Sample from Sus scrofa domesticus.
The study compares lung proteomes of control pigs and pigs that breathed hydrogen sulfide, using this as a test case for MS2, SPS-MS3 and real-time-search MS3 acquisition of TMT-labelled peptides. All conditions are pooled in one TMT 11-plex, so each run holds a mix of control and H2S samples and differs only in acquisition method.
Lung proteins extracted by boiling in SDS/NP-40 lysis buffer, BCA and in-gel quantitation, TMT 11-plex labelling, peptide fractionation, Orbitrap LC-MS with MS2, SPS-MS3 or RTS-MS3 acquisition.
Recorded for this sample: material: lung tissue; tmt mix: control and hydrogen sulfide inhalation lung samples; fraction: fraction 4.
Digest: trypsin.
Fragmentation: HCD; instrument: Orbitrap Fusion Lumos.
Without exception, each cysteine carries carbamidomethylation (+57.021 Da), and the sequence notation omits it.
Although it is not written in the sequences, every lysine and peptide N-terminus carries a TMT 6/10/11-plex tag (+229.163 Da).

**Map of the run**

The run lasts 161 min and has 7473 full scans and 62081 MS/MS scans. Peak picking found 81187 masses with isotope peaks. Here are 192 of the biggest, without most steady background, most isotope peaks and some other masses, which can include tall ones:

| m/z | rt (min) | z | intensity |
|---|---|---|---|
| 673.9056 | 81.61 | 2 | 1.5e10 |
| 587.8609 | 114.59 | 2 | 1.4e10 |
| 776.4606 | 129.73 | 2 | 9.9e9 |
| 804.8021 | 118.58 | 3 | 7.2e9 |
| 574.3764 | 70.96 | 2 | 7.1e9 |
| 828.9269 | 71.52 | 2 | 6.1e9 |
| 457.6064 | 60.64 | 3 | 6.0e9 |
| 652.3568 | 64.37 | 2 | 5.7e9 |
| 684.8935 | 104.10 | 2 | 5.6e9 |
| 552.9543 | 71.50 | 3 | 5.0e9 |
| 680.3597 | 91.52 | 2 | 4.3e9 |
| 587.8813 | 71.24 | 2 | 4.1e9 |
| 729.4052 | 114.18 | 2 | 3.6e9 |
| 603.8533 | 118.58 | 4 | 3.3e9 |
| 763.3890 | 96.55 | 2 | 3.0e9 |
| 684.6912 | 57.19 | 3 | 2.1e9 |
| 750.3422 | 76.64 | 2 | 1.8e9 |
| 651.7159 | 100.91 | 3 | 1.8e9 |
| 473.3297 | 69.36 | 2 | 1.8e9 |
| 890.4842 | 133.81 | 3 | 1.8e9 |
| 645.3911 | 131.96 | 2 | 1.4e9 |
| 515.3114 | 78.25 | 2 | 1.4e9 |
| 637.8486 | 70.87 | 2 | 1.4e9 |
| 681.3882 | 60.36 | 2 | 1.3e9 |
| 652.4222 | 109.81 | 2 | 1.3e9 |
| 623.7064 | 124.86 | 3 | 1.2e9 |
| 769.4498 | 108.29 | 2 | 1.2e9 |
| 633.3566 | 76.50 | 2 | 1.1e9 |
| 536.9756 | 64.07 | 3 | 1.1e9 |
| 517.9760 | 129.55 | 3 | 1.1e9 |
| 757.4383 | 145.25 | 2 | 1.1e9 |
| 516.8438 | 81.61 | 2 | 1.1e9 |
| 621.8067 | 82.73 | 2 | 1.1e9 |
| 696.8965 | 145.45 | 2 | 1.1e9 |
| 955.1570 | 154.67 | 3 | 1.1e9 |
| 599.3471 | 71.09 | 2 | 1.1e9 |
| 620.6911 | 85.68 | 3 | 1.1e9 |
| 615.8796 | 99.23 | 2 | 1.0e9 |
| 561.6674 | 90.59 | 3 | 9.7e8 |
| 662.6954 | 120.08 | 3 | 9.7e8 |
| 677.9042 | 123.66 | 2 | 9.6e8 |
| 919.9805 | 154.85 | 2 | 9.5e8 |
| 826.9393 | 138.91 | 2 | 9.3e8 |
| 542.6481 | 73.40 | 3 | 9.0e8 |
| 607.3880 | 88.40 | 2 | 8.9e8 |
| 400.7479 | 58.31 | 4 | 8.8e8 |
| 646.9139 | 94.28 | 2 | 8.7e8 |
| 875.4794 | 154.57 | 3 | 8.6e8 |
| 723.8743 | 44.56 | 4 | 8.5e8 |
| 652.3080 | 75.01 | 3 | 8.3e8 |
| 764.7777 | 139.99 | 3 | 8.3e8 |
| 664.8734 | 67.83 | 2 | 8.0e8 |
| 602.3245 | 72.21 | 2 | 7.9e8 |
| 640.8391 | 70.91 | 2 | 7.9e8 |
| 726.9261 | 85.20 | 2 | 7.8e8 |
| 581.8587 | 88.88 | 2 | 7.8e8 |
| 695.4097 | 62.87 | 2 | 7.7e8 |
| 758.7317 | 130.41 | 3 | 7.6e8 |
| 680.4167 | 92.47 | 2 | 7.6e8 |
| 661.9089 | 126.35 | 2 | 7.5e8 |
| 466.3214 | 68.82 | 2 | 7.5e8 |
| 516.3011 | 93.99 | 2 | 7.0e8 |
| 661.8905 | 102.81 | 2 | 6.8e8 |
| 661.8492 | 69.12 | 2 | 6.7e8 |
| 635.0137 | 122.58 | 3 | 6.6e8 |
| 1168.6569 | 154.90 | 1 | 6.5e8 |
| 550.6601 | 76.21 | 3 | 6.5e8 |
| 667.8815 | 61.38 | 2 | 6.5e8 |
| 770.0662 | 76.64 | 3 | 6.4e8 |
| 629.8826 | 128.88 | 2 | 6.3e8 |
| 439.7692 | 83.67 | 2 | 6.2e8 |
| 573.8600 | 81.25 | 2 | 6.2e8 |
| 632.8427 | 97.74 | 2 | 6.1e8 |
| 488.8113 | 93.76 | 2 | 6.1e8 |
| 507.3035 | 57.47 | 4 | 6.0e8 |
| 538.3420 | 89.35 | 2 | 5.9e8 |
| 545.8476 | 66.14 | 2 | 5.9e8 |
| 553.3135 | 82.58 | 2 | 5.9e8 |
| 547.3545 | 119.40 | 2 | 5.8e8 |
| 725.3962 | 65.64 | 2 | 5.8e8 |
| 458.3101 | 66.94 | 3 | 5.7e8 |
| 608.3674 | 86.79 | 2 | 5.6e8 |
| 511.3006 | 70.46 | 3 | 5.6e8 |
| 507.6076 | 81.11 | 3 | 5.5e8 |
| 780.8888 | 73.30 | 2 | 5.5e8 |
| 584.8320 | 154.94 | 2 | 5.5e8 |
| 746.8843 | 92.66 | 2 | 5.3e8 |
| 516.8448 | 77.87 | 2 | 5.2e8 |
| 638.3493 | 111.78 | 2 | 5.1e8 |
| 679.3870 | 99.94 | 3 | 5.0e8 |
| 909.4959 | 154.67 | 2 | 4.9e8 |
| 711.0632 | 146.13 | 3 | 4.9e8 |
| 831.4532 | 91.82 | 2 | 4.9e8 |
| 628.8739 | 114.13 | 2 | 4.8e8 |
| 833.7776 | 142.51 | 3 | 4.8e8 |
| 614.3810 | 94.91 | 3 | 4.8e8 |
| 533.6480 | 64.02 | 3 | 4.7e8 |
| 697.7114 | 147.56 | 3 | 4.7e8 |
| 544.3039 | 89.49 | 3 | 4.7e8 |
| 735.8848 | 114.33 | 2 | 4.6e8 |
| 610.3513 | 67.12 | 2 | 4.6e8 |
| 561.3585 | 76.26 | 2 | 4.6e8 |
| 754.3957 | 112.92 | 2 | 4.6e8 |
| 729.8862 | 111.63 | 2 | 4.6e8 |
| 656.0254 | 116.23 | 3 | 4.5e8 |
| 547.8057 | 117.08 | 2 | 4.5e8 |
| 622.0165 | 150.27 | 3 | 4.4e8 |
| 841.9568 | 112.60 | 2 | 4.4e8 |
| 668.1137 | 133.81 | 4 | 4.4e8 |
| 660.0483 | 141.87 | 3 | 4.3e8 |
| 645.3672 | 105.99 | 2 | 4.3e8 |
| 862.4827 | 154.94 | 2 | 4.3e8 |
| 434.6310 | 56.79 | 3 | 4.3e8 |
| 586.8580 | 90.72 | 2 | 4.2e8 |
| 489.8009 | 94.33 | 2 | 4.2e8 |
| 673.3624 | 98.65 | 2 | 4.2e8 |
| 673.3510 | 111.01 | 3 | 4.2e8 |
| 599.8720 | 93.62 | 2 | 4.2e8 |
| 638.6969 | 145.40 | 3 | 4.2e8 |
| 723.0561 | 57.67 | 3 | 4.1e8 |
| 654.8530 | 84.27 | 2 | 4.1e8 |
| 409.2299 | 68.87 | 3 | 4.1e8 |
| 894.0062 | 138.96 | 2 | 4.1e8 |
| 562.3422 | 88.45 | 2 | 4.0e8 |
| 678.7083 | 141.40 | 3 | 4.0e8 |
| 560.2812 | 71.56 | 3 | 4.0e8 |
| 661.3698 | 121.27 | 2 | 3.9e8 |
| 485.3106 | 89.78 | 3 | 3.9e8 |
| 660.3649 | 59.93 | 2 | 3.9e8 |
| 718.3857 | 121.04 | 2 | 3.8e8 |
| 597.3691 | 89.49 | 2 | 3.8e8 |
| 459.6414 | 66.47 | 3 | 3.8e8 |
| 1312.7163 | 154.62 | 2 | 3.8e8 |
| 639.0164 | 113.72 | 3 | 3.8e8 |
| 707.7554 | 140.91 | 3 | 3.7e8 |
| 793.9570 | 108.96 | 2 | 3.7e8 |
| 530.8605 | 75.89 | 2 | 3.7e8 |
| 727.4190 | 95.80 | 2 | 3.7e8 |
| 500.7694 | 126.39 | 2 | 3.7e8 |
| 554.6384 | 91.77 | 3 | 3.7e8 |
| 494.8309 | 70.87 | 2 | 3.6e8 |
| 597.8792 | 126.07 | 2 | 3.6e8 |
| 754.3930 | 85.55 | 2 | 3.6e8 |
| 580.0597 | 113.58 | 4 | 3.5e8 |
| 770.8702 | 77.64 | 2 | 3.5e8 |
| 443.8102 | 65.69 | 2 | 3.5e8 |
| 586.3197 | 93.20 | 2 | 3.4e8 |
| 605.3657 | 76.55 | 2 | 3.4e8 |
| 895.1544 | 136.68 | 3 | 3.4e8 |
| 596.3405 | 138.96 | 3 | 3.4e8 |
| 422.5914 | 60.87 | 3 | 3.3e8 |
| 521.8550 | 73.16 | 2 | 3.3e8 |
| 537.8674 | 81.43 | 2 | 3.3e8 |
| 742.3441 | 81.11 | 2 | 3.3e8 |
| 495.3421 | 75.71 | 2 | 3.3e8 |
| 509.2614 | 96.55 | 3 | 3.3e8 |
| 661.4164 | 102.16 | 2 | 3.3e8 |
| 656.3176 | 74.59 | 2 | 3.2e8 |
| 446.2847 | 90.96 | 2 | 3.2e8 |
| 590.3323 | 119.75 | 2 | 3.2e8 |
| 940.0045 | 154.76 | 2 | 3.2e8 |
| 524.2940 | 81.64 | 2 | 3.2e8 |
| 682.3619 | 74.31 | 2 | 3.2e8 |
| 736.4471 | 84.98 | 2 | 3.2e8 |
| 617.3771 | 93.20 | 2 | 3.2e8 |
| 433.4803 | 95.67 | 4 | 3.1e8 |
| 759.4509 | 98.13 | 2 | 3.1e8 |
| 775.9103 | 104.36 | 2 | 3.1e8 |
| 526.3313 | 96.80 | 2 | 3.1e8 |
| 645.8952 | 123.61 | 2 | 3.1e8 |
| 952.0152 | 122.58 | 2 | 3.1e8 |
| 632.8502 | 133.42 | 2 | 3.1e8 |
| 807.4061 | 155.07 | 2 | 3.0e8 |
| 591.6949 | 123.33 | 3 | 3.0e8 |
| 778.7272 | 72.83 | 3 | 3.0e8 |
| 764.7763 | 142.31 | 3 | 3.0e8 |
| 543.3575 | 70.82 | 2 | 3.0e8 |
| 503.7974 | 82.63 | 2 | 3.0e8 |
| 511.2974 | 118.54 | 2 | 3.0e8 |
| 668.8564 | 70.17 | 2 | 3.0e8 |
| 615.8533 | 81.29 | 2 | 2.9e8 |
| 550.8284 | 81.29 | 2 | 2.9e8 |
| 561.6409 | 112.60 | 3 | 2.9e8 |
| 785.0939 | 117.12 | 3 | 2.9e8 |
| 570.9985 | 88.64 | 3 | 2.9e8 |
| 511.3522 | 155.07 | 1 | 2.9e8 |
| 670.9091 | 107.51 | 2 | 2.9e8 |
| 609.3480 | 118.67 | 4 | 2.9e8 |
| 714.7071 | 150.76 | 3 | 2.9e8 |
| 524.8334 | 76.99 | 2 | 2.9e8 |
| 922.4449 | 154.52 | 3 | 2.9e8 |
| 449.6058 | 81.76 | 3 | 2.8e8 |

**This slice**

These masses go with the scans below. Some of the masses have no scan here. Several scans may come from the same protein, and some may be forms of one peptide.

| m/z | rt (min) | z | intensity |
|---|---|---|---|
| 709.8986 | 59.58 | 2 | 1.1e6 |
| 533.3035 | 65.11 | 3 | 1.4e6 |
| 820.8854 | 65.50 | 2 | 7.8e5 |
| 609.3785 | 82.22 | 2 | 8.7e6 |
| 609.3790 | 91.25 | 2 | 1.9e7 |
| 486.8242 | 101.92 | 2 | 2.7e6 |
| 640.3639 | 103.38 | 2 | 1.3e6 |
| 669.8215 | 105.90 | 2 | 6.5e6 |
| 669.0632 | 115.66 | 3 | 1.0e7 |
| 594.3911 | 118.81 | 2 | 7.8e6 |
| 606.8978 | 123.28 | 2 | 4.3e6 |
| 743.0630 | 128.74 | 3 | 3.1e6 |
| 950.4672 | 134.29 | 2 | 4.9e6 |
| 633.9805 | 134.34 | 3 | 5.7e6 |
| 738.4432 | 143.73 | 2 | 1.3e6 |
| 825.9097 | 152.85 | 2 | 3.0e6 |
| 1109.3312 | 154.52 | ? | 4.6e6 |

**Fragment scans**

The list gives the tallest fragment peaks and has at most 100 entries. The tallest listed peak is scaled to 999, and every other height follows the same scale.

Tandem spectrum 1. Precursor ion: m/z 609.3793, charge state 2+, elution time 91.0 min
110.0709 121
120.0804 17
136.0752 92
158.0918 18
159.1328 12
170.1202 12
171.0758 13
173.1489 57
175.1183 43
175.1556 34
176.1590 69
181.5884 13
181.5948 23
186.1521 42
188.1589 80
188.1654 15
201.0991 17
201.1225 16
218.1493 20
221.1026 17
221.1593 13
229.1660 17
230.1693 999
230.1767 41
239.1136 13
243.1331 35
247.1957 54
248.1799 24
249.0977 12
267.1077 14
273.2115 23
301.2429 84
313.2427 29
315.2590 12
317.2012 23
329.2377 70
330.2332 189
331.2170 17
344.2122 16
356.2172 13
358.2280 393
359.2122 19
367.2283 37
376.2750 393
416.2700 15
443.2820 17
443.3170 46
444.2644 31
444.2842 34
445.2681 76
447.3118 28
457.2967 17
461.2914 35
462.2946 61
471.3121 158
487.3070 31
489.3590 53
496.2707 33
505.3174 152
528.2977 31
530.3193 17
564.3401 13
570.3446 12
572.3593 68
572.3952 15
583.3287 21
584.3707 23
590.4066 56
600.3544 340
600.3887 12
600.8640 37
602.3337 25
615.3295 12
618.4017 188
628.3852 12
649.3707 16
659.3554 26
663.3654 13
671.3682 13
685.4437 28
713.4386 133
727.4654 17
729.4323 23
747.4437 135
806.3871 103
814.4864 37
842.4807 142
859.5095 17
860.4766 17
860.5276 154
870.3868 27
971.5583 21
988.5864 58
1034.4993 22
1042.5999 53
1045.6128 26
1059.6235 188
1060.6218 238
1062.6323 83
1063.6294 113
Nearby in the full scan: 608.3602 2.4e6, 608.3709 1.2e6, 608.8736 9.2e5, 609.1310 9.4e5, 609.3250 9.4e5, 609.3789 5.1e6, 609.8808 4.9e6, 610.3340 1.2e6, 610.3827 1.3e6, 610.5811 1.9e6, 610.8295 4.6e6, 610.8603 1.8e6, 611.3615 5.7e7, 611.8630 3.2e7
Explained peaks: whole tag (230.1693), a1 (301.2429), b1 (329.2377), y1 (376.2750), a3 (443.3170), b3 (471.3121), y2-H2O (487.3070), y2 (505.3174), a4 (572.3593), b4 (600.3544), y3-H2O (600.3887), p-NH3++ (600.8640), y3 (618.4017), a5 (685.4437), b5 (713.4386), y4-H2O (729.4323), y4 (747.4437), a6 (814.4864), b6 (842.4807)
Proposed sequence: VAAELEK
Probability: 45%
Other possibilities: none of these [55%]
Protein: Pseudouridine synthase II N-terminal domain-containing protein (TRUB2, A0A8D1T2G5), if the peptide is right

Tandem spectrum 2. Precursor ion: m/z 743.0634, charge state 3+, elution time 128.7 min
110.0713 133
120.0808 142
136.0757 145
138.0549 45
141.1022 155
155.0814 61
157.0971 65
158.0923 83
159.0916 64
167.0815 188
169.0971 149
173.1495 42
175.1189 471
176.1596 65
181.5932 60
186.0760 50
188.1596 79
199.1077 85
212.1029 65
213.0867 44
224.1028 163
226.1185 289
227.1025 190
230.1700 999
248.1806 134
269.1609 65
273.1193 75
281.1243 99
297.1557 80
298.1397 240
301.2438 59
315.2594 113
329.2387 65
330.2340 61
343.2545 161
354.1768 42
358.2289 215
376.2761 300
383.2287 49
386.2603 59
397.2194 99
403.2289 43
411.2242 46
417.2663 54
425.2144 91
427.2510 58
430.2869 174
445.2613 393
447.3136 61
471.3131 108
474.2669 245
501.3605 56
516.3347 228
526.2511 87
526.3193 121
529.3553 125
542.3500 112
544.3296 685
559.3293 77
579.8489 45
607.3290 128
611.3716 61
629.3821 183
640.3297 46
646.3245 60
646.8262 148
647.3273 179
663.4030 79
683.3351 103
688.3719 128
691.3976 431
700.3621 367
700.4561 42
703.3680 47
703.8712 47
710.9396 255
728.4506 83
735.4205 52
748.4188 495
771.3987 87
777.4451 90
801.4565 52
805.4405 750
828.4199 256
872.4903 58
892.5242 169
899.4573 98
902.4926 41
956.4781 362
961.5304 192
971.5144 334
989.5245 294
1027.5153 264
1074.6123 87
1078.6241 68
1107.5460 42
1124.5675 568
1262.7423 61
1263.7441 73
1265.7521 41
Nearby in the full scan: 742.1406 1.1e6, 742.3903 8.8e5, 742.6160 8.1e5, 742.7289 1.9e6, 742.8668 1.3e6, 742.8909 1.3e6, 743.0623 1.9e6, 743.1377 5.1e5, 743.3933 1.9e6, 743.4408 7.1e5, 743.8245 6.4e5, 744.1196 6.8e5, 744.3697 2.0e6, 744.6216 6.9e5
Explained peaks: imm F (120.0808), internal-PA-CO (141.1022), internal-GP (155.0814), y1-NH3 (158.0923), internal-PA (169.0971), y1 (175.1189), internal-PE-CO (199.1077), internal-GGP (212.1029), internal-PAG (226.1185), internal-PE (227.1025), whole tag (230.1700), y2-NH3 (273.1193), internal-PAGA (297.1557), internal-APE (298.1397), a1 (330.2340), internal-PAGAG (354.1768), b1 (358.2289), y3 (403.2289), internal-PEAL (411.2242), a2 (417.2663), internal-PAGAGA (425.2144), b2-H2O (427.2510), b2 (445.2613), y4 (474.2669), a3 (516.3347), internal-PEALD (526.2511), b3-H2O (526.3193), b3 (544.3296), a4 (663.4030), y6-NH3 (683.3351), b4 (691.3976), y6 (700.3621), b5 (748.4188), y7 (771.3987), a6 (777.4451), b6 (805.4405), y8 (828.4199), y9 (899.4573), b7 (902.4926), y10 (956.4781), a8 (961.5304), b8-H2O (971.5144), b8 (989.5245), y11 (1027.5153), y12-NH3 (1107.5460), y12 (1124.5675)
Proposed sequence: QSVFGGPSLPAGAGAPEALDR picked at isotope +1
Probability: 99%
Protein: Inositol 1,4,5-trisphosphate receptor (ITPR3, A0A8D0YAW7)

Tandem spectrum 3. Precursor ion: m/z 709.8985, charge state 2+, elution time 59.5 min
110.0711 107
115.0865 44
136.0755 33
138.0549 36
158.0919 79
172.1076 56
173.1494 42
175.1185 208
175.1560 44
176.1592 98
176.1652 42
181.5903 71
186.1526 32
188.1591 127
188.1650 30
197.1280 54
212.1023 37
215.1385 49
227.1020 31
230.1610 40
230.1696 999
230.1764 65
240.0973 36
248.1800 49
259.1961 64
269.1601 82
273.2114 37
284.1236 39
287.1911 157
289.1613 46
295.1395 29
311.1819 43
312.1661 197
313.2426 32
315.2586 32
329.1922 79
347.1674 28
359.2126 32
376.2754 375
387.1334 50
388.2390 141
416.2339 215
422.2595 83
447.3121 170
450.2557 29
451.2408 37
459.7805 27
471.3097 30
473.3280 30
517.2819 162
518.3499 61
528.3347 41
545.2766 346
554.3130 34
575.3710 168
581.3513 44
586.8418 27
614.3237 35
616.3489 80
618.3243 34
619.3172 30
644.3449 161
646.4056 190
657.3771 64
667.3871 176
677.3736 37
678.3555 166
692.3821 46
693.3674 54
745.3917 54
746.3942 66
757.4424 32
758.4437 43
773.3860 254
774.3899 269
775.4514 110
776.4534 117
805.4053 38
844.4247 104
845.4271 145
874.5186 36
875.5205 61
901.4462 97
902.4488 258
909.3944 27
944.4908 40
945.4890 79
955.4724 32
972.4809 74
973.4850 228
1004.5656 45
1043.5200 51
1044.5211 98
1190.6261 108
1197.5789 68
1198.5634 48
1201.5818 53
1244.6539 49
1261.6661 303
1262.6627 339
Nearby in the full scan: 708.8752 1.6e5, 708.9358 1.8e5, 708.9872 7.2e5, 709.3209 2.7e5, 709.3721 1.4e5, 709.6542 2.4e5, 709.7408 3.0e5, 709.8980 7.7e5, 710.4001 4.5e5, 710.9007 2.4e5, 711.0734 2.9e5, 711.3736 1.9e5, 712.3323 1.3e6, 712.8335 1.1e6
Explained peaks: whole tag (230.1696), a1 (259.1961), b1 (287.1911), y1 (376.2754), a2 (388.2390), b2 (416.2339), y2 (447.3121), a3 (517.2819), y3 (518.3499), b3 (545.2766), y4 (575.3710), a4 (616.3489), b4 (644.3449), y5 (646.4056), a5 (745.3917), y6-H2O (757.4424), b5 (773.3860), y6 (775.4514), b6 (844.4247), y7 (874.5186), b7 (901.4462), a8 (944.4908), b8 (972.4809), b9 (1043.5200)
Proposed sequence: GEEVEAGAAK
Probability: 99%
Protein: Inositol 1,4,5-trisphosphate receptor (ITPR3, A0A8D0YAW7)

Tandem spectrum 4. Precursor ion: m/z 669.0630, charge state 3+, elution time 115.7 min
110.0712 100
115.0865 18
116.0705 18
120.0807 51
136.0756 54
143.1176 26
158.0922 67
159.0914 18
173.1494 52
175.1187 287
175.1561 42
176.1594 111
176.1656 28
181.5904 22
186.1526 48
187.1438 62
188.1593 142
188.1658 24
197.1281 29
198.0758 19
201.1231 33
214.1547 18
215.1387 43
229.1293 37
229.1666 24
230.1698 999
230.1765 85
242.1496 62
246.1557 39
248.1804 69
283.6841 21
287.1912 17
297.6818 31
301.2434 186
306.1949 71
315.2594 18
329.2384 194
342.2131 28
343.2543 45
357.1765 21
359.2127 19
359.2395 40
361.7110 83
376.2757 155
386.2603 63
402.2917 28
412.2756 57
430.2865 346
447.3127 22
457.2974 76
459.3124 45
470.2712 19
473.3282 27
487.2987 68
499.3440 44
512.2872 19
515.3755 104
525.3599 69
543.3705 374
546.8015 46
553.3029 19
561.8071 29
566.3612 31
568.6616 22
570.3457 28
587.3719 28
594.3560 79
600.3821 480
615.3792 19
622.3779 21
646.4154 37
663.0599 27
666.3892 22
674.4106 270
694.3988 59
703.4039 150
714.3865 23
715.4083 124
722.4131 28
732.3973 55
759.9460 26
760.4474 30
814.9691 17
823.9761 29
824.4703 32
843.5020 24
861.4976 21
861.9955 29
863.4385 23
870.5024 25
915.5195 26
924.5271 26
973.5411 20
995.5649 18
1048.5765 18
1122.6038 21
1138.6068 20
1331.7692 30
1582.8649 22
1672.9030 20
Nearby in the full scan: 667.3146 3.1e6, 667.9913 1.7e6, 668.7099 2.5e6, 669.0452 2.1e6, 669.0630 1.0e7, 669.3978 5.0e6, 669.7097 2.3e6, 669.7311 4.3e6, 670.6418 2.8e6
Explained peaks: imm H (110.0712), imm F (120.0807), y1-NH3 (158.0922), y1 (175.1187), y2-NH3 (229.1293), whole tag (230.1698), y2 (246.1557), b3++ (297.6818), a1 (315.2594), y3-NH3 (342.2131), b1 (343.2543), y3 (359.2395), a3 (566.3612), b3 (594.3560), p-H2O+++ (663.0599), b10-H2O++ (814.9691), b10++ (823.9761), b10++ iso1 (824.4703)
Proposed sequence: IHNFGVIQEKLAR and a sodium ion in place of a proton (+21.982 Da), position not fixed by the fragments
Probability: 40%
Other possibilities: none of these [60%]
Protein: Very long-chain specific acyl-CoA dehydrogenase, mitochondrial (ACADVL, A0A0B8RTA8), if the peptide is right

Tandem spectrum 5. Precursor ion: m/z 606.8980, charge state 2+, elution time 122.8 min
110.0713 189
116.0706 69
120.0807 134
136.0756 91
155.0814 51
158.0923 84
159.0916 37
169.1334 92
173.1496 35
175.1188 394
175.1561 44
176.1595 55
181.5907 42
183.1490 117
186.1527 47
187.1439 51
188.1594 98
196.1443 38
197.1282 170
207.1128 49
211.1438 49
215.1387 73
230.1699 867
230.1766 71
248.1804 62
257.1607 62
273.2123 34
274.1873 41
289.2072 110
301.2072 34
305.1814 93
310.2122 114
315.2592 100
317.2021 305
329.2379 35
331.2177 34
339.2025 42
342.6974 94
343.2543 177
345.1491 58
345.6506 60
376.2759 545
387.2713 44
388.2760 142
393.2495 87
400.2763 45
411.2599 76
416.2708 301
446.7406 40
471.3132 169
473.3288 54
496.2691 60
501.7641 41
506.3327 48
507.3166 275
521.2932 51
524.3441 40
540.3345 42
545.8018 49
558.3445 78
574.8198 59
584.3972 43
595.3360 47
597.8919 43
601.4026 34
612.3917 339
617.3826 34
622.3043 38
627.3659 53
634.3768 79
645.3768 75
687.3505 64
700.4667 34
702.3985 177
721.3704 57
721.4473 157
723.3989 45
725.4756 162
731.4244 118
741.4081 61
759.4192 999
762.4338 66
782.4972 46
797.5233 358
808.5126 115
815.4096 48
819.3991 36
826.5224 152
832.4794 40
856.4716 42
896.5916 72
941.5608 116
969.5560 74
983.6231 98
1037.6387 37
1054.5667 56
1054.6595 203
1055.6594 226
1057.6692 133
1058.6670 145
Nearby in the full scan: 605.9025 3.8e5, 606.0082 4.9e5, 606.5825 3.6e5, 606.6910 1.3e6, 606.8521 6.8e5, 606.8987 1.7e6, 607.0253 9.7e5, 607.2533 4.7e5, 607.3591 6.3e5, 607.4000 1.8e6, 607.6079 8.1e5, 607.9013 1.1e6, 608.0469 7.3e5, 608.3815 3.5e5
Explained peaks: y1-NH3 (158.0923), y1 (175.1188), whole tag (230.1699), y2-NH3 (257.1607), y2 (274.1873), a1 (289.2072), y5++ (301.2072), internal-PVL (310.2122), b1 (317.2021), y3 (387.2713), a2 (388.2760), internal-PVLT (411.2599), b2 (416.2708), internal-PVLTL (524.3441), a4 (584.3972), p-H2O++ (597.8919), y5 (601.4026), b4 (612.3917), y6 (700.4667), b5 (725.4756), y7 (797.5233), b6-H2O (808.5126), b6 (826.5224), y8 (896.5916)
Proposed sequence: SVPVLTLVR
Probability: 99%
Protein: Protein HTATIP2 (A0A4X1T3H8)

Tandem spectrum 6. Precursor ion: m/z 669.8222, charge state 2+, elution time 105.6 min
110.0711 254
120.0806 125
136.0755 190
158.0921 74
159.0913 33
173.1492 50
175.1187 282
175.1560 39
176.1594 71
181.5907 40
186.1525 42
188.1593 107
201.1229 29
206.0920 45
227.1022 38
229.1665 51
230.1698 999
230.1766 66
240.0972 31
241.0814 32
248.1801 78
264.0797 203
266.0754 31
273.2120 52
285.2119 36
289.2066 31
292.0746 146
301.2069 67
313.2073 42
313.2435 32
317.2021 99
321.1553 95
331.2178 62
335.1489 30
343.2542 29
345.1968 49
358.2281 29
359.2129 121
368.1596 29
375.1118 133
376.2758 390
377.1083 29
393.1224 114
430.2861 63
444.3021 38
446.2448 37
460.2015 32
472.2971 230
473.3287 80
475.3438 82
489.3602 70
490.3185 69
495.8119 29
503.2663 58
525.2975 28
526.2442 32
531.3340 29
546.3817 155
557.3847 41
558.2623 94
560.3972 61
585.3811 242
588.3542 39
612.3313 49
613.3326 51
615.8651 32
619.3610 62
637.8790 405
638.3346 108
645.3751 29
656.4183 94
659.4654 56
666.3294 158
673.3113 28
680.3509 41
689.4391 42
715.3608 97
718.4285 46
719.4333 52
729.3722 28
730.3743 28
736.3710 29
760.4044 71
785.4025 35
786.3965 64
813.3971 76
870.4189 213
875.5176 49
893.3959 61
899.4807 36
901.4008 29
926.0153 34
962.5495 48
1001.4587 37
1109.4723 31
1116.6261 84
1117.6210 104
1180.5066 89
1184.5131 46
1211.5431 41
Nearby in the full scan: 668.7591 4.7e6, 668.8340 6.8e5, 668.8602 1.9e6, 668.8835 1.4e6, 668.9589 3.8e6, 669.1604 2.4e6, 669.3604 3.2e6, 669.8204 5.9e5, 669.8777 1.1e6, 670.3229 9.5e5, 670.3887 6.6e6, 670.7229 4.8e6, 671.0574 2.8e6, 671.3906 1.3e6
Explained peaks: imm F (120.0806), imm Y (136.0755), y1-NH3 (158.0921), y1 (175.1187), whole tag (230.1698), a1 (289.2066), b1 (317.2021), y2-NH3 (321.1553), b2 (446.2448), b3 (503.2663), y4 (526.2442), a4 (638.3346), b4 (666.3294), y5 (673.3113), a5 (785.4025), b5 (813.3971), b6 (870.4189), y7 (893.3959), b7 (1001.4587)
Proposed sequence: SEGYFGMYR
Probability: 99%
Protein: Mitochondrial glutamate carrier 1 (SLC25A22, A0A0B8RSA0)

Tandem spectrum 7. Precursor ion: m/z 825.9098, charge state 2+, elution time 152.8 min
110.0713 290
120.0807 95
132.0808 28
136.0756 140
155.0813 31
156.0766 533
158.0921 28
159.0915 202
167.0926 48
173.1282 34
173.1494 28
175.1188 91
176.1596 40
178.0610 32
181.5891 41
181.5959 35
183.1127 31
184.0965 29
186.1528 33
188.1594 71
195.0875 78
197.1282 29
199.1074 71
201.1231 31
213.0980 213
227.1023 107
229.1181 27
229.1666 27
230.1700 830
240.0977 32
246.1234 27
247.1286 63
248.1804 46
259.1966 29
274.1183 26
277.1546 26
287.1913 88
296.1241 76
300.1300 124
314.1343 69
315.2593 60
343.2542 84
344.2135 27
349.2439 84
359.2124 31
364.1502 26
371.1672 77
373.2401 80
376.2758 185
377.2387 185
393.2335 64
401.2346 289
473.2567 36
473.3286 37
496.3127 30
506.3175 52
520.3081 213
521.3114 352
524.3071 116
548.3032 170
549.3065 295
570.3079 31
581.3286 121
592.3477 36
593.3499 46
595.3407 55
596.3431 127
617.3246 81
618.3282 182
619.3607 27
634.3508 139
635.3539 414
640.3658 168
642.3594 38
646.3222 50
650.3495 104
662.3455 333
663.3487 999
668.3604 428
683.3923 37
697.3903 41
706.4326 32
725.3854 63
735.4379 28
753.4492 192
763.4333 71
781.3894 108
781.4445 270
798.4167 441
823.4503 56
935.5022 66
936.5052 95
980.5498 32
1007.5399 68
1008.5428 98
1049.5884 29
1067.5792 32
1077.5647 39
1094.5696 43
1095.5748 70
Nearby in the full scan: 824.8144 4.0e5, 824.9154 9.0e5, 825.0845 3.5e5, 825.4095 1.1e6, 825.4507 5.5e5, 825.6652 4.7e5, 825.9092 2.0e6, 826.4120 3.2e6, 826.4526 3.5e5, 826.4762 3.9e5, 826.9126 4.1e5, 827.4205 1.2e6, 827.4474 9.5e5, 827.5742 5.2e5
Explained peaks: imm H (110.0713), imm F (120.0807), y1 (156.0766), imm W (159.0915), y2-H2O (195.0875), y2 (213.0980), whole tag (230.1700), internal-PES-H2O (296.1241), y3 (300.1300), internal-PES (314.1343), a1 (349.2439), y4 (371.1672), b1 (377.2387), a2 (496.3127), b2 (524.3071), b3 (581.3286), a4 (640.3658), b4-H2O (650.3495), b4 (668.3604), a5 (753.4492), b5-H2O (763.4333), b5 (781.4445), b7 (1007.5399), b8 (1094.5696)
Proposed sequence: FFGSLPESWASGH
Probability: 99%
Protein: Protein HTATIP2 (A0A4X1T3H8)

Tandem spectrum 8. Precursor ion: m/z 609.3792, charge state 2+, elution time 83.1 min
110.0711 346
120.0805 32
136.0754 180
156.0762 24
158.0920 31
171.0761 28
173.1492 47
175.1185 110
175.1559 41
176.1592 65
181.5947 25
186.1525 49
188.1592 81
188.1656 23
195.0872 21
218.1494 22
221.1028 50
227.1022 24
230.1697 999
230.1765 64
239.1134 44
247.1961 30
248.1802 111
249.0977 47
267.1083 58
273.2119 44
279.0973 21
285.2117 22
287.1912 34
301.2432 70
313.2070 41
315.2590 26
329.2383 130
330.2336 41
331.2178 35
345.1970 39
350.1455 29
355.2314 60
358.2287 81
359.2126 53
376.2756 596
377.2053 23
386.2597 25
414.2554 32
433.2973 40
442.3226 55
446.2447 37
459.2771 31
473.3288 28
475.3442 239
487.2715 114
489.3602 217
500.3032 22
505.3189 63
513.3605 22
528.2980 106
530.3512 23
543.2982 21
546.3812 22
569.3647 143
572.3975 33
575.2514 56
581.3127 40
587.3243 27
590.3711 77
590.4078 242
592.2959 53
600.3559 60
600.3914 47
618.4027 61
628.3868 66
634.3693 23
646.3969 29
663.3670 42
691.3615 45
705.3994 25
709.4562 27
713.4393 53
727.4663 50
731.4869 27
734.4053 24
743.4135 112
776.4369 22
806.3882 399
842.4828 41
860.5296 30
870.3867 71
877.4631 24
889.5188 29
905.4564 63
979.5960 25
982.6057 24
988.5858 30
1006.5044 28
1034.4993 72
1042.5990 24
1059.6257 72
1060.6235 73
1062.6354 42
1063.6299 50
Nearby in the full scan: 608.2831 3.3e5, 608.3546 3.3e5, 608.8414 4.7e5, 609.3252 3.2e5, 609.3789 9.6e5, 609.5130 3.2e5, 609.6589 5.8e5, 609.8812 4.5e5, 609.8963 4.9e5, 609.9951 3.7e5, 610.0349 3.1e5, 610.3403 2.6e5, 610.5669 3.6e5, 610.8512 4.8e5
Explained peaks: none
Proposed sequence: unknown

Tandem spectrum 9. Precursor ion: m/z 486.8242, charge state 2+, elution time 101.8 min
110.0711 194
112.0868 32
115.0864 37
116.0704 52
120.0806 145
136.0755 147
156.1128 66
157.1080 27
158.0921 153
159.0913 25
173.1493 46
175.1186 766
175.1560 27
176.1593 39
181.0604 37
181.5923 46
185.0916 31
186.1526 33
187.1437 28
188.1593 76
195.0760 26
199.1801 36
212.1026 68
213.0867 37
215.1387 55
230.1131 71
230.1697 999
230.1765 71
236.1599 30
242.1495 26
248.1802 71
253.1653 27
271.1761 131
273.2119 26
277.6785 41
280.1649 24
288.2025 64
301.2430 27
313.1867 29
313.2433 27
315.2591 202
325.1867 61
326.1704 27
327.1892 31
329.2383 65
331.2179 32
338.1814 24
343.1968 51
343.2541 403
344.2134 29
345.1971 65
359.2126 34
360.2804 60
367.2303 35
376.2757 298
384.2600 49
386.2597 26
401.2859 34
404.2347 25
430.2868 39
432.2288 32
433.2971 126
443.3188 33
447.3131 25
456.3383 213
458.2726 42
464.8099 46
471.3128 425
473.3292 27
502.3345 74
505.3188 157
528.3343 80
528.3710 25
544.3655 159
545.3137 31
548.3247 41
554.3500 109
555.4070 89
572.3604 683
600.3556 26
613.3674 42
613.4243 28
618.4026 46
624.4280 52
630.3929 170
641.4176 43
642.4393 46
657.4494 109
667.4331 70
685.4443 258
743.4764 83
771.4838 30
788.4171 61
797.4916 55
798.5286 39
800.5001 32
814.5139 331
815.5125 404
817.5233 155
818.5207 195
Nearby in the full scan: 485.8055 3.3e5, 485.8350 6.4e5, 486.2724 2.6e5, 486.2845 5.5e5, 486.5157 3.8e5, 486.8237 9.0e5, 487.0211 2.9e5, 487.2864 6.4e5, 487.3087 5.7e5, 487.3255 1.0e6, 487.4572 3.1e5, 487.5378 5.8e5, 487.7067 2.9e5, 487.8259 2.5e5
Explained peaks: imm R-NH3 (112.0868), y1-H2O (157.1080), y1-NH3 (158.0921), y1 (175.1186), internal-GAT-H2O (212.1026), internal-GAT (230.1131), whole tag (230.1697), y2-NH3 (271.1761), y2 (288.2025), a1 (315.2591), internal-GATL (343.1968), b1 (343.2541), y3-NH3 (384.2600), y3 (401.2859), a3 (443.3188), b3 (471.3128), y4 (502.3345), a4 (544.3655), b4-H2O (554.3500), b4 (572.3604), y6-NH3 (613.3674), y6 (630.3929), a5 (657.4494), b5-H2O (667.4331), b5 (685.4443), b6 (798.5286)
Proposed sequence: LGATLLR
Probability: 80%
Other possibilities: IGATILR [15%]
Protein: Mitochondrial glutamate carrier 1 (SLC25A22, A0A0B8RSA0)

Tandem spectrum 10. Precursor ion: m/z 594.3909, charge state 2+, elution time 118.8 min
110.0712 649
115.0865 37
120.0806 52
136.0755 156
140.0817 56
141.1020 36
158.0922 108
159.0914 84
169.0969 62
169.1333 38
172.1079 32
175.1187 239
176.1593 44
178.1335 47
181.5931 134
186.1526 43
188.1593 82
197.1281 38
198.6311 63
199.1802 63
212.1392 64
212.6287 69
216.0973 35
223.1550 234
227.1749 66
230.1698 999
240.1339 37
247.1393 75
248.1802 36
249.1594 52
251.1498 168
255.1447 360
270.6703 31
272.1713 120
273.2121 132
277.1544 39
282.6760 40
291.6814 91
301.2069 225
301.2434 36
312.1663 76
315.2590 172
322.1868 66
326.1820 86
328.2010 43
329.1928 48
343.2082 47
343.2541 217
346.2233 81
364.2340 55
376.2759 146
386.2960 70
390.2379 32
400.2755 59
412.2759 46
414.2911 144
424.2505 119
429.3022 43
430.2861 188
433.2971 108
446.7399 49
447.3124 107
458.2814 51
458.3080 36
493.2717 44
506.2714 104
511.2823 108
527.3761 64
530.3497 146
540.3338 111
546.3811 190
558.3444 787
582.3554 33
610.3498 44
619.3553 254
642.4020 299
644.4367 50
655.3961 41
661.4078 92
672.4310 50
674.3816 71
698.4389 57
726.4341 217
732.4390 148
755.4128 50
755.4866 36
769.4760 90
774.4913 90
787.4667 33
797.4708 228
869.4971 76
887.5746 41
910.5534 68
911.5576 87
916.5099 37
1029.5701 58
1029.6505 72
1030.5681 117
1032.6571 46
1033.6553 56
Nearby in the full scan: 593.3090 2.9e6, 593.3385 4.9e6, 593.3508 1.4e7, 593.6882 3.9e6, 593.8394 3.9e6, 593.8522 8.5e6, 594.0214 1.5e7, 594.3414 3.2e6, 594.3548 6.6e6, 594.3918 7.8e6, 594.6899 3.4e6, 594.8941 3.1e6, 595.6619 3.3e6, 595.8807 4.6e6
Explained peaks: whole tag (230.1698), a1 (273.2121), b1 (301.2069), y1 (376.2759), a2 (386.2960), b2 (414.2911), y2 (433.2971), b3 (527.3761), y3 (546.3811), b4 (642.4020), y4 (661.4078), b5 (755.4866), y5 (774.4913), y6 (887.5746)
Proposed sequence: AILDLGK
Probability: 45%
Other possibilities: ALLDLGK [45%]
Protein: Protein HTATIP2 (A0A4X1T3H8)
Probable co-eluting peptide: ISQPAALHILYAPR, charge 3, m/z 593.69; its peaks: y1 (175.1187), y2 (272.1713), y3 (343.2082), b2 (430.2861), y4 (506.2714), b3 (558.3444), y5 (619.3553), b4 (655.3961), b5 (726.4341), y6 (732.4390), b6 (797.4708), y7 (869.4971), b7 (910.5534)

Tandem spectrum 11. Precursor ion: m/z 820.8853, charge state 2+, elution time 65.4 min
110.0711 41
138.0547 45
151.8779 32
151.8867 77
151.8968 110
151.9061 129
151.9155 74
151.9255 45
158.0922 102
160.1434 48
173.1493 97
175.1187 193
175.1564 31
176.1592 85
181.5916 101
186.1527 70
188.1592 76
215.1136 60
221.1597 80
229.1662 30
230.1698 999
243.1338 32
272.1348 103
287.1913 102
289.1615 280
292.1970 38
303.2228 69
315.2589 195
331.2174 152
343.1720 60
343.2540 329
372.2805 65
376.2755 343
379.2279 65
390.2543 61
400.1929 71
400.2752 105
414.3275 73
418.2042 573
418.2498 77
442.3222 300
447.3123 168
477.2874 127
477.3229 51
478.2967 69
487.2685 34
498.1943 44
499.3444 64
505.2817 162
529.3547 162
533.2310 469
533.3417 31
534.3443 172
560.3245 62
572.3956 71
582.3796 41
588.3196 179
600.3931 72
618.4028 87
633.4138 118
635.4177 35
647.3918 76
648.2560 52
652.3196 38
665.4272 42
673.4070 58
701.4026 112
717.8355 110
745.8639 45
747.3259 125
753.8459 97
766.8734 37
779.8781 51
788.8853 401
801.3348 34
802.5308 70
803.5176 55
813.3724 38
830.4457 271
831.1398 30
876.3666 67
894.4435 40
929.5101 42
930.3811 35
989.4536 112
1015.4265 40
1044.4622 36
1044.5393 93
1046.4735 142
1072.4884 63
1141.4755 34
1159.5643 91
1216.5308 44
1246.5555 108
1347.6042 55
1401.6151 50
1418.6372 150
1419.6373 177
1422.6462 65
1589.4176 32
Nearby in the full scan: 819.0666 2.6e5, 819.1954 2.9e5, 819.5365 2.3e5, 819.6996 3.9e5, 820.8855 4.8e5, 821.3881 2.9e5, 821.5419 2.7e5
Explained peaks: y1-NH3 (158.0922), y1 (175.1187), y2-NH3 (215.1136), whole tag (230.1698), y3-NH3 (272.1348), y3 (289.1615), a1 (303.2228), b1 (331.2174), a2 (390.2543), y4-H2O (400.1929), y4 (418.2042), b2 (418.2498), a3 (477.2874), b3-H2O (487.2685), b3 (505.2817), y5 (533.2310), b4-CH4SO (588.3196), y6 (648.2560), b4 (652.3196), b5-CH4SO (701.4026), y7 (747.3259), p-CH4SO++ (788.8853), b6-CH4SO (830.4457), y8 (876.3666), b6 (894.4435), b7-CH4SO (929.5101), y9 (989.4536), b8-CH4SO (1044.5393), y10-CH4SO (1072.4884), b9-CH4SO (1159.5643), y12-CH4SO (1246.5555)
Proposed sequence: TSSM[Oxidation]LEVDDEGGR
Probability: 99%
Protein: Inositol 1,4,5-trisphosphate receptor (ITPR3, A0A8D0YAW7)

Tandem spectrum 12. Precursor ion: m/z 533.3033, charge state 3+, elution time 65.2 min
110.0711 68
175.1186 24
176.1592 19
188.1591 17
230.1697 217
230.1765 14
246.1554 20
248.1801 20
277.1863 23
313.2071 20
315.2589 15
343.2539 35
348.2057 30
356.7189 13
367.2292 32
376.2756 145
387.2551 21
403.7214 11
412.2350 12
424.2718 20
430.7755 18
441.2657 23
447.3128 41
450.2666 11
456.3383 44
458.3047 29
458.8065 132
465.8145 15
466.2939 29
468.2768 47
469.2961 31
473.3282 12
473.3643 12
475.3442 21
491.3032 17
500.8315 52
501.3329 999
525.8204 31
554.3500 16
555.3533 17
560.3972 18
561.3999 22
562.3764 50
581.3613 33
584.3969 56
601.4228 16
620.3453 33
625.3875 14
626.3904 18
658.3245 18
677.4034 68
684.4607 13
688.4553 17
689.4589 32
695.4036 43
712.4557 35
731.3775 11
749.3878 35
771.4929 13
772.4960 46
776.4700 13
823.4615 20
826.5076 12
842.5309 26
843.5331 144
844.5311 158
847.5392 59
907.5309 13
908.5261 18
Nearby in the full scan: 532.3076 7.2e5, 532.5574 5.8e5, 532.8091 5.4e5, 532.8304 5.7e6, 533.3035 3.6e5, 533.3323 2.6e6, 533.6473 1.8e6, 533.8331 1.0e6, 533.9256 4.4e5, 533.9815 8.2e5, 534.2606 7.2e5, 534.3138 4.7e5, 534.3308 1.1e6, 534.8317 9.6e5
Explained peaks: imm H (110.0711), whole tag (230.1697), y2++ (246.1554), a1 (315.2589), b1 (343.2539), y1 (376.2756), b2 (456.3383), y2 (491.3032), b3 (584.3969), y3 (620.3453), a4 (684.4607), b4 (712.4557), y4-H2O (731.3775), y4 (749.3878)
Proposed sequence: LLQQHEEDK
Probability: 99%
Protein: Coiled-coil domain containing 69 (CCDC69, A0A4X1TSQ0)
Probable co-eluting peptide: HTLNQVDSVK, charge 3, m/z 533.65; its peaks: b2 (468.2768), y2 (475.3442), y3 (562.3764), b3 (581.3613), y4 (677.4034), b4 (695.4036), y5 (776.4700), b5 (823.4615)

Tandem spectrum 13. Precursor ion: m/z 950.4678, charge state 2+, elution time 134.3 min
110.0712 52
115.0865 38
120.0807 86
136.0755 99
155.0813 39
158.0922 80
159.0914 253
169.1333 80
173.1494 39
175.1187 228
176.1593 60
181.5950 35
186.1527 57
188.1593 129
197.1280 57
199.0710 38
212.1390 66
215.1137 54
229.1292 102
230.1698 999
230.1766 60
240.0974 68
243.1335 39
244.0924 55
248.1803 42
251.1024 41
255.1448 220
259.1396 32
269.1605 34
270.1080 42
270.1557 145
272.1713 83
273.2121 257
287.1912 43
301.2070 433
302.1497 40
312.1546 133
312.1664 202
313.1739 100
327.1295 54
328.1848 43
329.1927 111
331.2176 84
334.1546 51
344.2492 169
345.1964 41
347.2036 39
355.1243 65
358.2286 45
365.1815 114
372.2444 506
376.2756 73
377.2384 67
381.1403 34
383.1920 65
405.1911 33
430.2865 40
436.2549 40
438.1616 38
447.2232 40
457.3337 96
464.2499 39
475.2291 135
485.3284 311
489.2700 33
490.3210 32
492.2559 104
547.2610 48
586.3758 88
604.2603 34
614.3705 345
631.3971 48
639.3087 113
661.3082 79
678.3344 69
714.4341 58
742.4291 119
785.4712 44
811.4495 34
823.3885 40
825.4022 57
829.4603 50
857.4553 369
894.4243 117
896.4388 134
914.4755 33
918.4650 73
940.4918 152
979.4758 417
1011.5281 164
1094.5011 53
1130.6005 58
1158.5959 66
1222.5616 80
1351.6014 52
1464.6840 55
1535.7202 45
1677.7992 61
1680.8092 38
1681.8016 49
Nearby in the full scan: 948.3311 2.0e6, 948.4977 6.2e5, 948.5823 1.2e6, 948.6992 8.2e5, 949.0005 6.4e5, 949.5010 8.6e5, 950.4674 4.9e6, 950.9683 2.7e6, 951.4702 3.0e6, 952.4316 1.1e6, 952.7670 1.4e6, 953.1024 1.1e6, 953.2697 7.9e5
Explained peaks: imm F (120.0807), imm Y (136.0755), internal-GP (155.0813), y1-NH3 (158.0922), imm W (159.0914), y1 (175.1187), whole tag (230.1698), internal-LE (243.1335), internal-QD (244.0924), y2-NH3 (255.1448), y2 (272.1713), a1 (273.2121), b1 (301.2070), y3-NH3 (312.1664), y3 (329.1927), internal-FW (334.1546), a2 (344.2492), b2 (372.2444), internal-AFW (405.1911), a3 (457.3337), y4-NH3 (475.2291), b3 (485.3284), y4 (492.2559), a4 (586.3758), b4 (614.3705), y5-NH3 (661.3082), y5 (678.3344), a5 (714.4341), b5 (742.4291), y6 (825.4022), a6 (829.4603), b6 (857.4553), y7 (896.4388), p-CH4SO++ (918.4650), b7-CH4SO (940.4918), y8-CH4SO (979.4758), b8-CH4SO (1011.5281), y9-CH4SO (1094.5011), b9-CH4SO (1158.5959), y10-CH4SO (1222.5616), y11-CH4SO (1351.6014), y12-CH4SO (1464.6840), y13-CH4SO (1535.7202)
Proposed sequence: AALEQDM[Oxidation]AFWYGPR
Probability: 99%
Protein: Heme oxygenase 1 (HMOX1, P32394)

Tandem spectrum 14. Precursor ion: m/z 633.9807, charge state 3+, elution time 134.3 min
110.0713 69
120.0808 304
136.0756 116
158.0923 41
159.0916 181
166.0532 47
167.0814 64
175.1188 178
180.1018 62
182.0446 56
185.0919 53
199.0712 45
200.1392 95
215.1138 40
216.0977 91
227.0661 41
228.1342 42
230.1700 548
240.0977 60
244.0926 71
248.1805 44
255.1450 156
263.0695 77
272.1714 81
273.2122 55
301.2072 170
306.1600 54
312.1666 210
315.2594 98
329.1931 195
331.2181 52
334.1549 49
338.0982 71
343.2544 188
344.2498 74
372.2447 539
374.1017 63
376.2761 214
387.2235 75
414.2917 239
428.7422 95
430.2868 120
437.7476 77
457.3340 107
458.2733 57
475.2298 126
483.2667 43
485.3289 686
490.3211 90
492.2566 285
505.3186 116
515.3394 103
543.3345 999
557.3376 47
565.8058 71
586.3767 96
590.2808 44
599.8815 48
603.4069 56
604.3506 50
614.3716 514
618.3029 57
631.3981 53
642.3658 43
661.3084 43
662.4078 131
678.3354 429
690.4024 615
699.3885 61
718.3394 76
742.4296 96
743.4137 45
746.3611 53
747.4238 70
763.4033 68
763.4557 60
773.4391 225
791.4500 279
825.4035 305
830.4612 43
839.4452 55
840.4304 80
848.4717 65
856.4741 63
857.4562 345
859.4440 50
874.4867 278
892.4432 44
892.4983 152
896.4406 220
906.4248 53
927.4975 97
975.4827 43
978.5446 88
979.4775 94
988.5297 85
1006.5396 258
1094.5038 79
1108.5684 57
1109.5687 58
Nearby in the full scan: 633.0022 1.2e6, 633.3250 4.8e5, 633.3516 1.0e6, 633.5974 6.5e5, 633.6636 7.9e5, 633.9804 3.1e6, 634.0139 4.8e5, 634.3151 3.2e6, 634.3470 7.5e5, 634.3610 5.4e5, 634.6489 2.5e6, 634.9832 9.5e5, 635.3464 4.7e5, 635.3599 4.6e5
Same neutral mass as scan 13, in a different charge state and at about the same time. Shared peaks include that scan's b6, y1, y2, y3, y4, y5, y6 and y7.
Explained peaks: imm F (120.0808), imm Y (136.0756), y1-NH3 (158.0923), imm W (159.0916), y1 (175.1188), internal-QD-CO (216.0977), whole tag (230.1700), internal-QD (244.0926), y2-NH3 (255.1450), internal-DM[Oxidation] (263.0695), y2 (272.1714), a1 (273.2122), b1 (301.2072), internal-FW-CO (306.1600), y3-NH3 (312.1666), y3 (329.1931), internal-FW (334.1549), a2 (344.2498), b2 (372.2447), a3 (457.3340), y4-NH3 (475.2298), b3 (485.3289), y4 (492.2566), a4 (586.3767), b4 (614.3716), y5-NH3 (661.3084), y5 (678.3354), b5 (742.4296), y6 (825.4035), b6-H2O (839.4452), b6-NH3 (840.4304), b6 (857.4562), y7 (896.4406), y8-CH4SO (979.4775), y9-CH4SO (1094.5038)
Proposed sequence: AALEQDM[Oxidation]AFWYGPR
Probability: 99%
Protein: Heme oxygenase 1 (HMOX1, P32394)

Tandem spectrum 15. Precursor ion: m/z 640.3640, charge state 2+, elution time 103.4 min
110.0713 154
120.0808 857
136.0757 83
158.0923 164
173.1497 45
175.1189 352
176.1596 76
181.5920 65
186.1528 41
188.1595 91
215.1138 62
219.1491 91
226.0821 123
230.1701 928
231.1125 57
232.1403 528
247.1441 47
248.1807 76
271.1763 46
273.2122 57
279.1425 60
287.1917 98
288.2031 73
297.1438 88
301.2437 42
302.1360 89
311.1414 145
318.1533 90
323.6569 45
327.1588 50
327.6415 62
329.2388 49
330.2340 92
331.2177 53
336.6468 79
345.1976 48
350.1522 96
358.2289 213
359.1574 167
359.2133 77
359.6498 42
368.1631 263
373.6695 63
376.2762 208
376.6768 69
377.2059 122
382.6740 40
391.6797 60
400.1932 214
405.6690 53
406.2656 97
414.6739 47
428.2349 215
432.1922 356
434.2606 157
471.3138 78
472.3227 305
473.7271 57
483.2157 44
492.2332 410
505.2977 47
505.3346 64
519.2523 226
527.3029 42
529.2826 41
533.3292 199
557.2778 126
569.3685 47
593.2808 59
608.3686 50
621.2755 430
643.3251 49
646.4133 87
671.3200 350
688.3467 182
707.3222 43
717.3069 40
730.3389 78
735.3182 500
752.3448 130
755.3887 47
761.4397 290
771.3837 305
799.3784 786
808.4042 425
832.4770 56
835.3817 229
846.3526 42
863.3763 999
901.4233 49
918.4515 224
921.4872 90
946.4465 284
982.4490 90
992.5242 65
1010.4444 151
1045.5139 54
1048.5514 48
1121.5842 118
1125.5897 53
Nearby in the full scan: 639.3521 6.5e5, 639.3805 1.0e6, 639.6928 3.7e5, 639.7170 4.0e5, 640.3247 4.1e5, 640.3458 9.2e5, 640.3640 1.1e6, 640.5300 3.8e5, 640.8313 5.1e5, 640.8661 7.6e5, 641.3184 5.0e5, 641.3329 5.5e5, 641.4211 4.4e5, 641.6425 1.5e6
Explained peaks: imm F (120.0808), y1-NH3 (158.0923), y1 (175.1189), whole tag (230.1701), y2-NH3 (271.1763), y2 (288.2031), a1 (330.2340), b1 (358.2289), y4 (472.3227), b2 (505.2977), b5 (808.4042), b6 (921.4872), b7 (992.5242)
Proposed sequence: QFTSDIALR
Probability: 99%
Protein: Sterol carrier protein 2 (ZYG11B, A0A8D1AFX8)

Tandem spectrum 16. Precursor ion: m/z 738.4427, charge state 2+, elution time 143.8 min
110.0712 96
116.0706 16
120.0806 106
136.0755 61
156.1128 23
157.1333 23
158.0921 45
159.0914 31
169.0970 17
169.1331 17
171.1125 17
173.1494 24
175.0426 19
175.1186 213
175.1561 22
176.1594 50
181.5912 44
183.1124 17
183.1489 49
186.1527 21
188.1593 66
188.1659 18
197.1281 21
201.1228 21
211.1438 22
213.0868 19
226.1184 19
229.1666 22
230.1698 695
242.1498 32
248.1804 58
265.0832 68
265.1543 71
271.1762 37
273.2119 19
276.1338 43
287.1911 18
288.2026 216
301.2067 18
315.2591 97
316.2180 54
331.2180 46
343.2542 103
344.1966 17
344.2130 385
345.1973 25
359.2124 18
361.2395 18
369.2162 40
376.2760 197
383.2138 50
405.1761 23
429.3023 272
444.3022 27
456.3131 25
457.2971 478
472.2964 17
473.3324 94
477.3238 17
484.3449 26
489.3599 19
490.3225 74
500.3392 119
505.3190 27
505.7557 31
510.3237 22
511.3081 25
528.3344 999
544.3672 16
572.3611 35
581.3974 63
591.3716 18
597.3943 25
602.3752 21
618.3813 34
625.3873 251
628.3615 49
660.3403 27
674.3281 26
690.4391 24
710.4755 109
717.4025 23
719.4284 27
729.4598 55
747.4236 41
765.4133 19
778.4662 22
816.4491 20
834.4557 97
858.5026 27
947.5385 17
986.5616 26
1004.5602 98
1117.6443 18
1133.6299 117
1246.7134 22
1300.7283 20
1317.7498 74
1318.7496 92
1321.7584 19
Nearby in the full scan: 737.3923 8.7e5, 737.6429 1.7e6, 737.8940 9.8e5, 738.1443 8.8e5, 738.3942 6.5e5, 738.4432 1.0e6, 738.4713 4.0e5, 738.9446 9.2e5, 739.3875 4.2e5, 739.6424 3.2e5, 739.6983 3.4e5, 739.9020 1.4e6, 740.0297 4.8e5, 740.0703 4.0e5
Explained peaks: imm F (120.0806), y1-NH3 (158.0921), y1 (175.1186), whole tag (230.1698), y2-NH3 (271.1762), y2 (288.2026), a1 (315.2591), b1 (343.2542), b2 (490.3225), b3 (618.3813), a4 (719.4284), y7 (729.4598), b4 (747.4236), b5-H2O (816.4491), b5 (834.4557), y8 (858.5026), b6 (947.5385), y9 (986.5616), b7 (1004.5602), b8 (1117.6443), y10 (1133.6299)
Proposed sequence: IFQESIGLAIR
Probability: 99%
Protein: Inositol 1,4,5-trisphosphate receptor (ITPR3, A0A8D0YAW7)

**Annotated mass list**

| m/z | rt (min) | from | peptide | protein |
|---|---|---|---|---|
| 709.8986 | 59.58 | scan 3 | GEEVEAGAAK | ITPR3 |
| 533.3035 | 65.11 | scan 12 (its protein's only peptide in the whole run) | LLQQHEEDK | CCDC69 (rests on one peptide) |
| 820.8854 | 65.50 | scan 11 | TSSM[Oxidation]LEVDDEGGR | ITPR3 |
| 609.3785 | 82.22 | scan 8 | no label | - |
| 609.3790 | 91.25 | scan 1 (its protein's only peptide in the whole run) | VAAELEK (only a guess) | TRUB2, if the peptide is right (rests on one peptide) |
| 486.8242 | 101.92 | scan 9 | LGATLLR (I or L uncertain) | SLC25A22 |
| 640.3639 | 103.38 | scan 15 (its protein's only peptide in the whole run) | QFTSDIALR | ZYG11B (rests on one peptide) |
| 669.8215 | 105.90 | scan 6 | SEGYFGMYR | SLC25A22 |
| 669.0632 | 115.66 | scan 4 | IHNFGVIQEKLAR and a sodium ion in place of a proton (+21.982 Da), position not fixed by the fragments (only a guess) | ACADVL, if the peptide is right |
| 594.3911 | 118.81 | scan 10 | AILDLGK (I or L uncertain) | Protein HTATIP2 (A0A4X1T3H8) |
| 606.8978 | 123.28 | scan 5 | SVPVLTLVR | Protein HTATIP2 (A0A4X1T3H8) |
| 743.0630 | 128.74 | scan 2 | QSVFGGPSLPAGAGAPEALDR picked at isotope +1 | ITPR3 |
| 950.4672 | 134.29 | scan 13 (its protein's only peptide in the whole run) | AALEQDM[Oxidation]AFWYGPR | HMOX1 (rests on one peptide) |
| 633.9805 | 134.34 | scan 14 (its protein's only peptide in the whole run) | AALEQDM[Oxidation]AFWYGPR | HMOX1 (rests on one peptide) |
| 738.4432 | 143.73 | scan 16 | IFQESIGLAIR | ITPR3 |
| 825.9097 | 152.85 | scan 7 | FFGSLPESWASGH | Protein HTATIP2 (A0A4X1T3H8) |
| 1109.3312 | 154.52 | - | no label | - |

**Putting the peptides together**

- Scans 2, 3, 11 and 16: 4 peptides of Inositol 1,4,5-trisphosphate receptor (ITPR3, A0A8D0YAW7). These scans cover residues 933-953, 1041-1053, 1136-1145 and 1749-1759 of its 2671 residues.
- Scans 5, 7 and 10: 3 peptides of Protein HTATIP2 (A0A4X1T3H8). These scans cover residues 258-279 and 300-306 of its 313 residues.
- Scans 6 and 9: 2 peptides of Mitochondrial glutamate carrier 1 (SLC25A22, A0A0B8RSA0). These scans cover residues 59-67 and 190-196 of its 322 residues.